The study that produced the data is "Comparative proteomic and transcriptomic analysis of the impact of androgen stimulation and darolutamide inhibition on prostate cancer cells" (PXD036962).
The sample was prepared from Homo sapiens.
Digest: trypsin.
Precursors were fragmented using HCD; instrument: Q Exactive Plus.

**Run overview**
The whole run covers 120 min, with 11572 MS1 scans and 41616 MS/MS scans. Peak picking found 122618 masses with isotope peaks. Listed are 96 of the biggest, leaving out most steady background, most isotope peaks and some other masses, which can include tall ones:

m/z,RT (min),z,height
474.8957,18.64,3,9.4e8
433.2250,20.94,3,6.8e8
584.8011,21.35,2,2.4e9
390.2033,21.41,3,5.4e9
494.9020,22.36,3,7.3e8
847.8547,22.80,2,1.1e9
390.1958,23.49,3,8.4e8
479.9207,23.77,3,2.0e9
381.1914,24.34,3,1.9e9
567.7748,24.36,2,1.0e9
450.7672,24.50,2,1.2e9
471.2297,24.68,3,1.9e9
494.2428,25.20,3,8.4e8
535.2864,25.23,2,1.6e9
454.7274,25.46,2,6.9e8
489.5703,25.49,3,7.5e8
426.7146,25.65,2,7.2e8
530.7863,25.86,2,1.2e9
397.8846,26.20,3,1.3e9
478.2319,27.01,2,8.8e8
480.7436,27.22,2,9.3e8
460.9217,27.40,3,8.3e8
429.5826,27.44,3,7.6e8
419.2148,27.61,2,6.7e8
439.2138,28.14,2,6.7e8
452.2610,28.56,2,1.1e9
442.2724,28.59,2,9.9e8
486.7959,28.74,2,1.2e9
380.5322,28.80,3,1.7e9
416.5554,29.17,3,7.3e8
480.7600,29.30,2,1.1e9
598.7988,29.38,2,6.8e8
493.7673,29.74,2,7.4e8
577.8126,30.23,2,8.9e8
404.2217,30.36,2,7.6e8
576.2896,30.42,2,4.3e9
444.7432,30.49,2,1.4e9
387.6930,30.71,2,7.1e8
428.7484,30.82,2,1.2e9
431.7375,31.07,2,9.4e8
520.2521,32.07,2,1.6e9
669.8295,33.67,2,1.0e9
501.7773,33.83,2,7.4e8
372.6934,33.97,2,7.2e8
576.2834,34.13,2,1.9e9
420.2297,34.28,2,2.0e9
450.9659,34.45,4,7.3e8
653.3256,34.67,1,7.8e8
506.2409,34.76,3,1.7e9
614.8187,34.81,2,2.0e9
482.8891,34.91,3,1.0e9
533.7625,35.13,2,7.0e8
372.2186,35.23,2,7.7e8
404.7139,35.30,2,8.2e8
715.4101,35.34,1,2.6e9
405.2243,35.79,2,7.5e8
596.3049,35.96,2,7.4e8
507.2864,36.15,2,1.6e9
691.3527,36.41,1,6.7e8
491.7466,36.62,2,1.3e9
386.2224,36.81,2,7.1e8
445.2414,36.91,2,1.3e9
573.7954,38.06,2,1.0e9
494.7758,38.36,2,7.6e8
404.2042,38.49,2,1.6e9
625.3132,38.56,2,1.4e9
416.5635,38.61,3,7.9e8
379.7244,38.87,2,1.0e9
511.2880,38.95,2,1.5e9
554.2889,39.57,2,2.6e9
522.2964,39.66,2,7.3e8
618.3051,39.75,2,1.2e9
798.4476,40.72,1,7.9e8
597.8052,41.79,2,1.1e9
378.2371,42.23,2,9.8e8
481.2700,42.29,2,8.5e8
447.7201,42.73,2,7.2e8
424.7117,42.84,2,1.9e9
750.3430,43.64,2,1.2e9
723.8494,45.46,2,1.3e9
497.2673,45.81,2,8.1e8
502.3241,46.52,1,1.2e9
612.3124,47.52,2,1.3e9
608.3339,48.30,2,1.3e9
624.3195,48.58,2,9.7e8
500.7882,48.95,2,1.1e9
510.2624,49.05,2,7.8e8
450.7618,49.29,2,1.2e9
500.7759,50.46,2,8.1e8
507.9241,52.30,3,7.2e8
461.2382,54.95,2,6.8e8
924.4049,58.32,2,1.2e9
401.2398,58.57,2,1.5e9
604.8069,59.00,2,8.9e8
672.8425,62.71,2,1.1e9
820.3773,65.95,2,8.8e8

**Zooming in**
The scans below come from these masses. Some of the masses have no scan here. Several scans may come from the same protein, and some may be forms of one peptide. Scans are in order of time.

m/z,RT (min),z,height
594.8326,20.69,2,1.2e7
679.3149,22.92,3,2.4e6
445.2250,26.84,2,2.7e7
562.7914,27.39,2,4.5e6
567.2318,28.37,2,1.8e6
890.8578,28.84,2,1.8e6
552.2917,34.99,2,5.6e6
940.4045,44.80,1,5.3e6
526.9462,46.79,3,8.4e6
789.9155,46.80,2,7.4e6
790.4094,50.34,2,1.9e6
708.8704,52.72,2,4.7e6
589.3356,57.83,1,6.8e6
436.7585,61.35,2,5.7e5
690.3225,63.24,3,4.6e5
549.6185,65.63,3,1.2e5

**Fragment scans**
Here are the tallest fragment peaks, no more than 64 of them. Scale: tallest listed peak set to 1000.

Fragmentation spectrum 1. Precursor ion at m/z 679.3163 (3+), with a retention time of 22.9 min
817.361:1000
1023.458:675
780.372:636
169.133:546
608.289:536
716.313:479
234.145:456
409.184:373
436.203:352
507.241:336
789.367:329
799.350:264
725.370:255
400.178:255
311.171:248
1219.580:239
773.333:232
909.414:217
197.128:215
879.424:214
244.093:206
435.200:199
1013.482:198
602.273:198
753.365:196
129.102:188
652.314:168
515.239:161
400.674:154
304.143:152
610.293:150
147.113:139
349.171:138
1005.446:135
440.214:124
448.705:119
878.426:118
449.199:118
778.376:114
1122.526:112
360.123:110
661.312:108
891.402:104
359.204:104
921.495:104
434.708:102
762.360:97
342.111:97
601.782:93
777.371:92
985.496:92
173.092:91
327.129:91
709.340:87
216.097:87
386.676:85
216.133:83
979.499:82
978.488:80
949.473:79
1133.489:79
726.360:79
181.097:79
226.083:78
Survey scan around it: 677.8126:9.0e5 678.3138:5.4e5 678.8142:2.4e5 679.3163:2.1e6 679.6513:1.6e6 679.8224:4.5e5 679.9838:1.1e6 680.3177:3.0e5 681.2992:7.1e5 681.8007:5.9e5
Marked peaks:
147.113 → y1
234.145 → y2
349.171 → y3
436.203 → y4
507.241 → y5
608.289 → y6
780.372 → y8
909.414 → y9
1023.458 → y10
1122.526 → y11
1219.580 → y12
610.293 → y12++
304.143 → b2
515.239 → b4
602.273 → b5
716.313 → b6
817.361 → b7
409.184 → b7++
1013.482 → b9
129.102 → y1-H2O
216.133 → y2-H2O
661.312 → y7-H2O
762.360 → y8-H2O
891.402 → y9-H2O
1005.446 → y10-H2O
601.782 → y12-NH3++
652.314 → b6-CH4SO
753.365 → b7-CH4SO
799.350 → b7-H2O
400.178 → b7-H2O++
400.674 → b7-NH3++
448.705 → b8-H2O++
449.199 → b8-NH3++
789.367 → a7
169.133 → internal PV-CO
173.092 → internal TA
197.128 → internal PV
216.097 → internal NT
226.083 → internal NE-H2O
244.093 → internal NE
311.171 → internal PVN
440.214 → internal PVNE
Ranking:
- M[+15.9949]RPNSNTPVNETATASDSK, 99%
Source protein: Zinc finger protein 609 (ZNF609, O15014)

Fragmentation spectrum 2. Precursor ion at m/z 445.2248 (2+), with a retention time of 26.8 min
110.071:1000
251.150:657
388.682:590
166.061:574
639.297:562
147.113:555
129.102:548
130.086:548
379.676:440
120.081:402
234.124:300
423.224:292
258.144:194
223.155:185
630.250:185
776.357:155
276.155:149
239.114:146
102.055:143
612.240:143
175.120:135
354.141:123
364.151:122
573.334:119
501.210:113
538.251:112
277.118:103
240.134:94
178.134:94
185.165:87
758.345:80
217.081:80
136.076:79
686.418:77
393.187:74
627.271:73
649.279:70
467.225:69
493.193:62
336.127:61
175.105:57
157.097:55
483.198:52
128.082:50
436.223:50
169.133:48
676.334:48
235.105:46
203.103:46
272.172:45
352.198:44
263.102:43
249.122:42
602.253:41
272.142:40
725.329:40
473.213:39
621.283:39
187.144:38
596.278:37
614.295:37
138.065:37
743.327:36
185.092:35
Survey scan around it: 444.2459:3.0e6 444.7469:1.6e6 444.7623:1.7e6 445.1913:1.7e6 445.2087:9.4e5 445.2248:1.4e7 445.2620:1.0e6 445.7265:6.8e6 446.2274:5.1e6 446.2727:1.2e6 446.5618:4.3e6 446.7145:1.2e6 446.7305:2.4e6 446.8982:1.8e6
Marked peaks:
147.113 → y1
276.155 → y2
423.224 → y3
538.251 → y4
639.297 → y5
776.357 → y6
388.682 → y6++
251.150 → b2
352.198 → b3
467.225 → b4
614.295 → b5
129.102 → y1-H2O
130.086 → y1-NH3
258.144 → y2-H2O
621.283 → y5-H2O
758.345 → y6-H2O
379.676 → y6-H2O++
596.278 → b5-H2O
725.329 → b6-H2O
223.155 → a2
436.223 → precursor-H2O++
217.081 → internal TD
235.105 → internal DF-CO
239.114 → internal HT
249.122 → internal FE-CO
263.102 → internal DF
277.118 → internal FE
336.127 → internal HTD-H2O
354.141 → internal HTD
364.151 → internal TDF
493.193 → internal TDFE
501.210 → internal HTDF
102.055 → imm(E)
110.071 → imm(H)
120.081 → imm(F)
Ranking:
- IHTDFEK, 99%
Source protein: Obg-like ATPase 1 (OLA1, Q9NTK5)

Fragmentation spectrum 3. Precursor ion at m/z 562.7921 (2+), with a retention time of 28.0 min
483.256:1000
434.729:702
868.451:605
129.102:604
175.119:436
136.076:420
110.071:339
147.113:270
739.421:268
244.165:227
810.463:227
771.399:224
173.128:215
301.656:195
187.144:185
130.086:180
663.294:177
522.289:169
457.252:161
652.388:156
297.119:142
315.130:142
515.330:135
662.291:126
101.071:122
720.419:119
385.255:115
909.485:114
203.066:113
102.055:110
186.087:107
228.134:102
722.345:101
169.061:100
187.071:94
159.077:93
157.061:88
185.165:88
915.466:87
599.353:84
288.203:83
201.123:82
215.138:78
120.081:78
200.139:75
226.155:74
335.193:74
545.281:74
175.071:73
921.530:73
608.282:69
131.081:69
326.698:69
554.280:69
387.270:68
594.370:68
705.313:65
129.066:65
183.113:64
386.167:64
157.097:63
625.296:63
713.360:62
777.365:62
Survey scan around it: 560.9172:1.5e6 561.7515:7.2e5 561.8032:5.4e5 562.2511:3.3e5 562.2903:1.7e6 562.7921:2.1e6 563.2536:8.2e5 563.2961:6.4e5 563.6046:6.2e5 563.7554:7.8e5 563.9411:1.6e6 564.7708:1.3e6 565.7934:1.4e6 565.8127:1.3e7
Marked peaks:
175.119 → y1
288.203 → y2
387.270 → y3
515.330 → y4
652.388 → y5
326.698 → y5++
739.421 → y6
810.463 → y7
187.071 → b2
315.130 → b3
386.167 → b4
169.061 → b2-H2O
297.119 → b3-H2O
159.077 → a2
554.280 → precursor-NH3++
101.071 → imm(Q)
110.071 → imm(H)
Ranking:
- [+27.9949]-GTQASHQVLR, 85%
- something unlisted, 15%
Source protein: Transformation/transcription domain-associated protein (TRRAP, Q9Y4A5)

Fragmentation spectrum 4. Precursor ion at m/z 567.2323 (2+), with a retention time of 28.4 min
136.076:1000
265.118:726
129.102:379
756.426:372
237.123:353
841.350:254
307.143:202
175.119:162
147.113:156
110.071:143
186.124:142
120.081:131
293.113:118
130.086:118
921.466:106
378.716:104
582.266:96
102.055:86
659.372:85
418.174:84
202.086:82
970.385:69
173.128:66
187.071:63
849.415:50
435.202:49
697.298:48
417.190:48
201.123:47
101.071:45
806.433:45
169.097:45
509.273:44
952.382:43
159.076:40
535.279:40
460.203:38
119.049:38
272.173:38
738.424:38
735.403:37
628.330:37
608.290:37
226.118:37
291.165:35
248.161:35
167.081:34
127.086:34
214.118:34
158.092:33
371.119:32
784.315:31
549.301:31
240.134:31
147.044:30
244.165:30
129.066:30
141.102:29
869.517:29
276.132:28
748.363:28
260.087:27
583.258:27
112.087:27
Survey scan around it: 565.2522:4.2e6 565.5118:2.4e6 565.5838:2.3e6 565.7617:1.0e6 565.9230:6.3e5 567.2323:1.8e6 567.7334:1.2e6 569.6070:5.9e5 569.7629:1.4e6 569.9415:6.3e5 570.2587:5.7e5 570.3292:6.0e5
Marked peaks:
147.113 → y1
307.143 → y2
435.202 → y3
582.266 → y4
697.298 → y5
841.350 → y7
970.385 → y8
293.113 → b2
129.102 → y1-H2O
130.086 → y1-NH3
417.190 → y3-H2O
418.174 → y3-NH3
952.382 → y8-H2O
265.118 → a2
159.076 → internal EG-CO
187.071 → internal EG
260.087 → internal GSD
276.132 → internal FQ
101.071 → imm(Q)
102.055 → imm(E)
120.081 → imm(F)
136.076 → imm(Y)
Ranking:
- YEGSDFQC[+57.0215]K, 99%
Source protein: Bone morphogenetic protein receptor type-1A (BMPR1A, P36894)

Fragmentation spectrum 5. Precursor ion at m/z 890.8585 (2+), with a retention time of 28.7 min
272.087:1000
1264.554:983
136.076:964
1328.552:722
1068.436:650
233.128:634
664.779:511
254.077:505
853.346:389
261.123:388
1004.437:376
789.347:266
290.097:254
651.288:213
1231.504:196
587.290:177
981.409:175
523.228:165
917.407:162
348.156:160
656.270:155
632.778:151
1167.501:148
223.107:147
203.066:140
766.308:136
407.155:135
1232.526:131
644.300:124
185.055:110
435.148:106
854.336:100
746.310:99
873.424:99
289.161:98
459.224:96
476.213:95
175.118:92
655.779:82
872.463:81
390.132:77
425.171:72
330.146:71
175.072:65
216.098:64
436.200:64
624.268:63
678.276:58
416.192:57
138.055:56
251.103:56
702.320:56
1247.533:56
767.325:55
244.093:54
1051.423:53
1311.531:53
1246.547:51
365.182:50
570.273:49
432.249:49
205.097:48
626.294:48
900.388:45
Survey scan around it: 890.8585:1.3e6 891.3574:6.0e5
Marked peaks:
175.118 → y1
289.161 → y2
436.200 → y3
523.228 → y4
651.288 → y5
766.308 → y6
853.346 → y7
981.409 → y8
1068.436 → y9
1231.504 → y10
1328.552 → y11
664.779 → y11++
746.310 → y12++
203.066 → b2
290.097 → b3
587.290 → y5-CH4SO
702.320 → y6-CH4SO
789.347 → y7-CH4SO
917.407 → y8-CH4SO
1004.437 → y9-CH4SO
1167.501 → y10-CH4SO
1264.554 → y11-CH4SO
1311.531 → y11-NH3
632.778 → y11-CH4SO++
655.779 → y11-H2O++
656.270 → y11-NH3++
185.055 → b2-H2O
272.087 → b3-H2O
435.148 → b4-H2O
175.072 → a2
216.098 → internal SQ
223.107 → internal SY-CO
233.128 → internal YP-CO
244.093 → internal DQ
251.103 → internal SY
261.123 → internal YP
330.146 → internal SYP-H2O
348.156 → internal SYP
476.213 → internal PYSQ
678.276 → internal PYSQSD
136.076 → imm(Y)
Ranking:
- DSSYPYSQSDQSM[+15.9949]NR, 99%
Source protein: BAG family molecular chaperone regulator 4 (BAG4, O95429)

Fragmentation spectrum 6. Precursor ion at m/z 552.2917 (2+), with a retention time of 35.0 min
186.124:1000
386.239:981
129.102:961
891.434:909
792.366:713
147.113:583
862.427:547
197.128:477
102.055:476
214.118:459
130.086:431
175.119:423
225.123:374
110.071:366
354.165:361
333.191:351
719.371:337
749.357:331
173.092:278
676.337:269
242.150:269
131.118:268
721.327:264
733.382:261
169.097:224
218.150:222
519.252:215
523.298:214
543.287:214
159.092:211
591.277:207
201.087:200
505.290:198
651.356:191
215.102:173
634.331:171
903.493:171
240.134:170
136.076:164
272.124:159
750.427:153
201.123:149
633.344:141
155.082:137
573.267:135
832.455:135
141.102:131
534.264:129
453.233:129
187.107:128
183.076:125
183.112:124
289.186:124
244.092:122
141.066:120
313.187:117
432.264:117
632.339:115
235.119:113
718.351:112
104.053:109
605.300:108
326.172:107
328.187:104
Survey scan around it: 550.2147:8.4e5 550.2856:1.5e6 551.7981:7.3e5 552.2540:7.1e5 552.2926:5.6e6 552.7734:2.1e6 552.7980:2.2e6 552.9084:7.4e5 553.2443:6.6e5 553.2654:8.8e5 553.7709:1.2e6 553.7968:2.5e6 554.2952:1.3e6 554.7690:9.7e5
Marked peaks:
147.113 → y1
333.191 → y2
591.277 → y4
719.371 → y5
832.455 → y6
903.493 → y7
201.087 → b2
272.124 → b3
129.102 → y1-H2O
130.086 → y1-NH3
573.267 → y4-H2O
183.076 → b2-H2O
102.055 → a1
173.092 → a2
543.287 → precursor-H2O++
159.092 → imm(W)
Ranking:
- EAALKEEWK, 99%
Source protein: Zinc finger protein 609 (ZNF609, O15014)
Further peaks fit a co-eluting peptide: LQETLSAADR/2 at m/z 552.29, with y1 175.119, b2 242.150, y5 519.252, y6 632.339, y7 733.382, y8 862.427

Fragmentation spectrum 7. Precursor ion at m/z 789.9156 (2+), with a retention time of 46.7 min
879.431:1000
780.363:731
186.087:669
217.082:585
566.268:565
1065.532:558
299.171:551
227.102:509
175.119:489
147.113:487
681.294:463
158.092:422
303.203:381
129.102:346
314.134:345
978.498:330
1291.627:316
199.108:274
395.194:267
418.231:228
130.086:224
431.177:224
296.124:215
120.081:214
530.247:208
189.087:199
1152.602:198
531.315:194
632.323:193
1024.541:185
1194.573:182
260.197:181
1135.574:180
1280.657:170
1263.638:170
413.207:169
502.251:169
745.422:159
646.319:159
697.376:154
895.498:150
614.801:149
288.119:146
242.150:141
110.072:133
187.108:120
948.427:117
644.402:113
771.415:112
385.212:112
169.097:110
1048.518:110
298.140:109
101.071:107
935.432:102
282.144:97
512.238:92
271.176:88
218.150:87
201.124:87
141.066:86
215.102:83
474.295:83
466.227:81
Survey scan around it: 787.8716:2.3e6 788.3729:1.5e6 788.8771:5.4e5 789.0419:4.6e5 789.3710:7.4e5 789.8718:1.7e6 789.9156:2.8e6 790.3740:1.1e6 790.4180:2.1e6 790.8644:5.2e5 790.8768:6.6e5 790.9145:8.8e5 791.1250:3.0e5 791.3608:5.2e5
Marked peaks:
147.113 → y1
303.203 → y3
418.231 → y4
531.315 → y5
644.402 → y6
895.498 → y8
1024.541 → y9
1152.602 → y10
1280.657 → y11
697.376 → y12++
186.087 → b2
299.171 → b3
935.432 → b8
1048.518 → b9
129.102 → y1-H2O
130.086 → y1-NH3
1135.574 → y10-NH3
1263.638 → y11-NH3
632.323 → y11-NH3++
282.144 → b3-NH3
780.363 → b7-H2O
158.092 → a2
271.176 → a3
101.071 → imm(Q)
110.072 → imm(H)
Ranking:
- NALQQENHIIDGVK, 99%
Source protein: SRA stem-loop-interacting RNA-binding protein, mitochondrial (SLIRP, Q9GZT3)
Further peaks fit a co-eluting peptide: SEAPESVVVDYNNR/2 at m/z 789.88, with y1 175.119, b2 217.082, b3 288.119, y4 566.268, y5 681.294, y7 879.431, y8 978.498, y9 1065.532, y10 1194.573, y11 1291.627

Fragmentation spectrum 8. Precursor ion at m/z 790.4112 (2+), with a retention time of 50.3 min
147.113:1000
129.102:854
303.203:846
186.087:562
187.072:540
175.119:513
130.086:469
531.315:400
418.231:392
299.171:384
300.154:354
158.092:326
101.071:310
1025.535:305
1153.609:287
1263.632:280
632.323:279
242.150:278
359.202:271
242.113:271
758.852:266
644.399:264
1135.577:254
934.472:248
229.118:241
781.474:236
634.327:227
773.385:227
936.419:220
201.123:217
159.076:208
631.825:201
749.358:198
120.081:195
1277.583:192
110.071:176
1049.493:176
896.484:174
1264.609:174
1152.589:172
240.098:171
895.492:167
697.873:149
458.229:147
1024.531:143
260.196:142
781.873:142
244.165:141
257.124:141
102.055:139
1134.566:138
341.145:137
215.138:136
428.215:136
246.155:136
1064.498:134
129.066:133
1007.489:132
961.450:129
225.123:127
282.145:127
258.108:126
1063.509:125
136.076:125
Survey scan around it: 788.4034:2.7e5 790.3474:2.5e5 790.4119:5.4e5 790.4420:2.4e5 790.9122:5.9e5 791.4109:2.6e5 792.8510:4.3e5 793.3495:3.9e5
Marked peaks:
147.113 → y1
303.203 → y3
418.231 → y4
531.315 → y5
644.399 → y6
895.492 → y8
1024.531 → y9
1152.589 → y10
187.072 → b2
300.154 → b3
428.215 → b4
936.419 → b8
1049.493 → b9
129.102 → y1-H2O
130.086 → y1-NH3
1135.577 → y10-NH3
1263.632 → y11-NH3
631.825 → y11-H2O++
632.323 → y11-NH3++
282.145 → b3-H2O
159.076 → a2
201.123 → internal ID-CO
229.118 → internal ID
240.098 → internal QE-H2O
242.150 → internal LQ
257.124 → internal QQ
258.108 → internal QE
101.071 → imm(Q)
102.055 → imm(E)
110.071 → imm(H)
Ranking:
- N[+0.9840]ALQQENHIIDGVK, 50%
- NALQ[+0.9840]QENHIIDGVK, 45%
Source protein: SRA stem-loop-interacting RNA-binding protein, mitochondrial (SLIRP, Q9GZT3)

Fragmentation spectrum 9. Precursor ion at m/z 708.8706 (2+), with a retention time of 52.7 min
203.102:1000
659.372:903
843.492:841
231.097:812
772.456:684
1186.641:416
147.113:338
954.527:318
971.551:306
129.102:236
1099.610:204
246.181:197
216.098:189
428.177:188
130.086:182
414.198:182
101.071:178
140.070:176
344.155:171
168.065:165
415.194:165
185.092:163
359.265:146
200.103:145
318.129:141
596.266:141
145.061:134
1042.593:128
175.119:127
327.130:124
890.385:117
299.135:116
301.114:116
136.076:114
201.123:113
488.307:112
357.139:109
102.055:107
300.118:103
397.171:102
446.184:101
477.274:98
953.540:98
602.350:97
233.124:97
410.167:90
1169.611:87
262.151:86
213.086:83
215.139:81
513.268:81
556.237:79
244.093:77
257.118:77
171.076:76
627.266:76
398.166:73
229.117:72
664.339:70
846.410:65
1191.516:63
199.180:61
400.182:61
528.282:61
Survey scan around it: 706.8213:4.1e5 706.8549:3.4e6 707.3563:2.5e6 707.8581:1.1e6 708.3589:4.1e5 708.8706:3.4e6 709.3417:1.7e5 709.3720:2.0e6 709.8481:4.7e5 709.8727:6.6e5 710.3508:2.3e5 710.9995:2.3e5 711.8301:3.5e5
Marked peaks:
147.113 → y1
246.181 → y2
359.265 → y3
488.307 → y4
602.350 → y5
659.372 → y6
772.456 → y7
843.492 → y8
971.551 → y9
1042.593 → y10
1099.610 → y11
1186.641 → y12
231.097 → b2
318.129 → b3
446.184 → b5
129.102 → y1-H2O
130.086 → y1-NH3
953.540 → y9-H2O
954.527 → y9-NH3
477.274 → y9-H2O++
1169.611 → y12-NH3
213.086 → b2-H2O
300.118 → b3-H2O
357.139 → b4-H2O
428.177 → b5-H2O
556.237 → b6-H2O
627.266 → b7-H2O
203.102 → a2
145.061 → internal SG
200.103 → internal AQ
216.098 → internal SGA
244.093 → internal NE
301.114 → internal GNE
344.155 → internal SGAQ
414.198 → internal LGNE
101.071 → imm(Q)
102.055 → imm(E)
Ranking:
- TESGAQALGNELVK, 99%
Source protein: Dedicator of cytokinesis protein 9 (DOCK9, Q9BZ29)

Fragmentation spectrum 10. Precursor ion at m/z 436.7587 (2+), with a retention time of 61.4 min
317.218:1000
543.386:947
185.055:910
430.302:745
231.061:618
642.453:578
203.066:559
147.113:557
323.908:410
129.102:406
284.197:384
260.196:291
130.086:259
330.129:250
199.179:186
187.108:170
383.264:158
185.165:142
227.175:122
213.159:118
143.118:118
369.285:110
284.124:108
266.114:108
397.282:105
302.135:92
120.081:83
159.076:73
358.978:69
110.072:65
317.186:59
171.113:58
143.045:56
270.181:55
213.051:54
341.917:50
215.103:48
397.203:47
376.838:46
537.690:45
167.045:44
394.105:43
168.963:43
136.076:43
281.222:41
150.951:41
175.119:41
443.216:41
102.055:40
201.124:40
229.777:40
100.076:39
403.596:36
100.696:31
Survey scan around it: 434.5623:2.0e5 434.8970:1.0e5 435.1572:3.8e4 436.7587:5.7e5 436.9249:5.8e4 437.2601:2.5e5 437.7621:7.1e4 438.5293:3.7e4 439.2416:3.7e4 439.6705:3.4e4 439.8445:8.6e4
Marked peaks:
147.113 → y1
260.196 → y2
317.218 → y3
430.302 → y4
543.386 → y5
642.453 → y6
231.061 → b2
330.129 → b3
443.216 → b4
129.102 → y1-H2O
130.086 → y1-NH3
213.051 → b2-H2O
203.066 → a2
302.135 → a3
143.118 → internal IG-CO
171.113 → internal IG
185.165 → internal VL-CO
187.108 → internal DV-CO
199.179 → internal LI-CO
213.159 → internal VL
215.103 → internal DV
227.175 → internal LI
284.197 → internal LIG
383.264 → internal VLIG
397.282 → internal LIGL
Ranking:
- DDVLIGLK, 98%
Source protein: 4-hydroxybenzoate polyprenyltransferase, mitochondrial (COQ2, Q96H96)

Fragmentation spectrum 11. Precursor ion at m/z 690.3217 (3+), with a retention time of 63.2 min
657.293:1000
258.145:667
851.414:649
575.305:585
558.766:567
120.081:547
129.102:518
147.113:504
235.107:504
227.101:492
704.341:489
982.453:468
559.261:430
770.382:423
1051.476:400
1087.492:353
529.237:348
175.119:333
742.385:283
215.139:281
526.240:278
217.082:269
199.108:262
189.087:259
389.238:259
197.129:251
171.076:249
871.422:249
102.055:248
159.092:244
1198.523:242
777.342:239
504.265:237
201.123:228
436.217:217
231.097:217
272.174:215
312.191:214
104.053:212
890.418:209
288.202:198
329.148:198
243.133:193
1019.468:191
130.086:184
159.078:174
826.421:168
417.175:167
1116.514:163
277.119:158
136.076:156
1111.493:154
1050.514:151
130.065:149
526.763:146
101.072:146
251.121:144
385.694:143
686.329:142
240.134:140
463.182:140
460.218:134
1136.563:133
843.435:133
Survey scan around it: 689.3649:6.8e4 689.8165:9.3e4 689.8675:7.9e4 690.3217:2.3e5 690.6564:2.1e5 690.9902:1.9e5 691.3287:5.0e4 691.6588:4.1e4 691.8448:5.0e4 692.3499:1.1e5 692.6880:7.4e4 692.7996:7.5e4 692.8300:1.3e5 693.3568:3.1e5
Marked peaks:
147.113 → y1
389.238 → y3
504.265 → y4
575.305 → y5
704.341 → y6
851.414 → y7
982.453 → y8
1111.493 → y9
1198.523 → y10
529.237 → b4
657.293 → b5
329.148 → b5++
770.382 → b6
385.694 → b6++
871.422 → b7
436.217 → b7++
1087.492 → b9
129.102 → y1-H2O
130.086 → y1-NH3
258.145 → y2-H2O
686.329 → y6-H2O
101.072 → a1
742.385 → a6
843.435 → a7
171.076 → internal TS-H2O
189.087 → internal TS
197.129 → internal LT-H2O
215.139 → internal LT
217.082 → internal SE
243.133 → internal LE
277.119 → internal FE
463.182 → internal FEAD
102.055 → imm(E)
104.053 → imm(M)
120.081 → imm(F)
Ranking:
- QRDEQLTSEMFEADLEK, 99%
Source protein: G kinase-anchoring protein 1 (GKAP1, Q5VSY0)

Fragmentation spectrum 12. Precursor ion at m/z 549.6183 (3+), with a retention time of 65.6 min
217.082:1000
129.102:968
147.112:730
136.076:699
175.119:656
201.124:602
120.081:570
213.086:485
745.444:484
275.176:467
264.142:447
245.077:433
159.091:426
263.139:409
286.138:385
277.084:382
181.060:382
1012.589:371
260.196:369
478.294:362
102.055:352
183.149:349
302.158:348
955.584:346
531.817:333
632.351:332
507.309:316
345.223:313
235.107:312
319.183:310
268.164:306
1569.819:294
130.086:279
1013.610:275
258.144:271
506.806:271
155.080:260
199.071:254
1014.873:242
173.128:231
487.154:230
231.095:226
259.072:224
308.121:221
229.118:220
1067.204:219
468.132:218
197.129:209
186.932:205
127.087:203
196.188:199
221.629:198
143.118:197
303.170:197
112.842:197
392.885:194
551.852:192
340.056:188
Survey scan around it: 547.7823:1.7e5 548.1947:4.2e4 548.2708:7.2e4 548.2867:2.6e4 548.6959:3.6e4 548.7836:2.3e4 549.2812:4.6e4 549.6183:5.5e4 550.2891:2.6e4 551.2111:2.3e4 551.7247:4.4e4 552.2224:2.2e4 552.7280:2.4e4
Marked peaks:
147.112 → y1
745.444 → y6
955.584 → y8
478.294 → y8++
506.806 → y9++
245.077 → b2
129.102 → y1-H2O
130.086 → y1-NH3
258.144 → y2-H2O
217.082 → a2
268.164 → internal IGP
102.055 → imm(E)
507.309 → y9++ iso1
Ranking:
- DEEM[+15.9949]IGPIIDKLEK picked at isotope +1, 90%
Source protein: Obg-like ATPase 1 (OLA1, Q9NTK5)

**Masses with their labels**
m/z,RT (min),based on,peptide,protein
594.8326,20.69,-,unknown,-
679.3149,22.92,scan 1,M[+15.9949]RPNSNTPVNETATASDSK,ZNF609
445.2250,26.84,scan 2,IHTDFEK,OLA1
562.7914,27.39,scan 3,[+27.9949]-GTQASHQVLR,TRRAP
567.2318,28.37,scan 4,YEGSDFQC[+57.0215]K,BMPR1A
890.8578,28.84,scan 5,DSSYPYSQSDQSM[+15.9949]NR,BAG4
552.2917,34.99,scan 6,EAALKEEWK,ZNF609
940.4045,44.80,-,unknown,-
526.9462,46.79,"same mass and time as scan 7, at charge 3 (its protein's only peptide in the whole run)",NALQQENHIIDGVK,SLIRP (rests on one peptide)
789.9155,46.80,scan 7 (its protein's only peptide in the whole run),NALQQENHIIDGVK,SLIRP (rests on one peptide)
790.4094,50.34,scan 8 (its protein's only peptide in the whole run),N[+0.9840]ALQQENHIIDGVK (site uncertain),SLIRP (rests on one peptide)
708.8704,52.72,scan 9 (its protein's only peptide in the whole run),TESGAQALGNELVK,DOCK9 (rests on one peptide)
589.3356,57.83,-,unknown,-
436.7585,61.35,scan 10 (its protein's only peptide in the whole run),DDVLIGLK,COQ2 (rests on one peptide)
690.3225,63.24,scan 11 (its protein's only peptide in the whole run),QRDEQLTSEMFEADLEK,GKAP1 (rests on one peptide)
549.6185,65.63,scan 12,DEEM[+15.9949]IGPIIDKLEK picked at isotope +1,OLA1

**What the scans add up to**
- Scans 1 and 6: 2 peptides of Zinc finger protein 609 (ZNF609, O15014). These scans cover residues 375-393 and 1033-1041 of its 1411 residues.
- Scans 2 and 12: 2 peptides of Obg-like ATPase 1 (OLA1, Q9NTK5). These scans cover residues 156-169 and 334-340 of its 396 residues.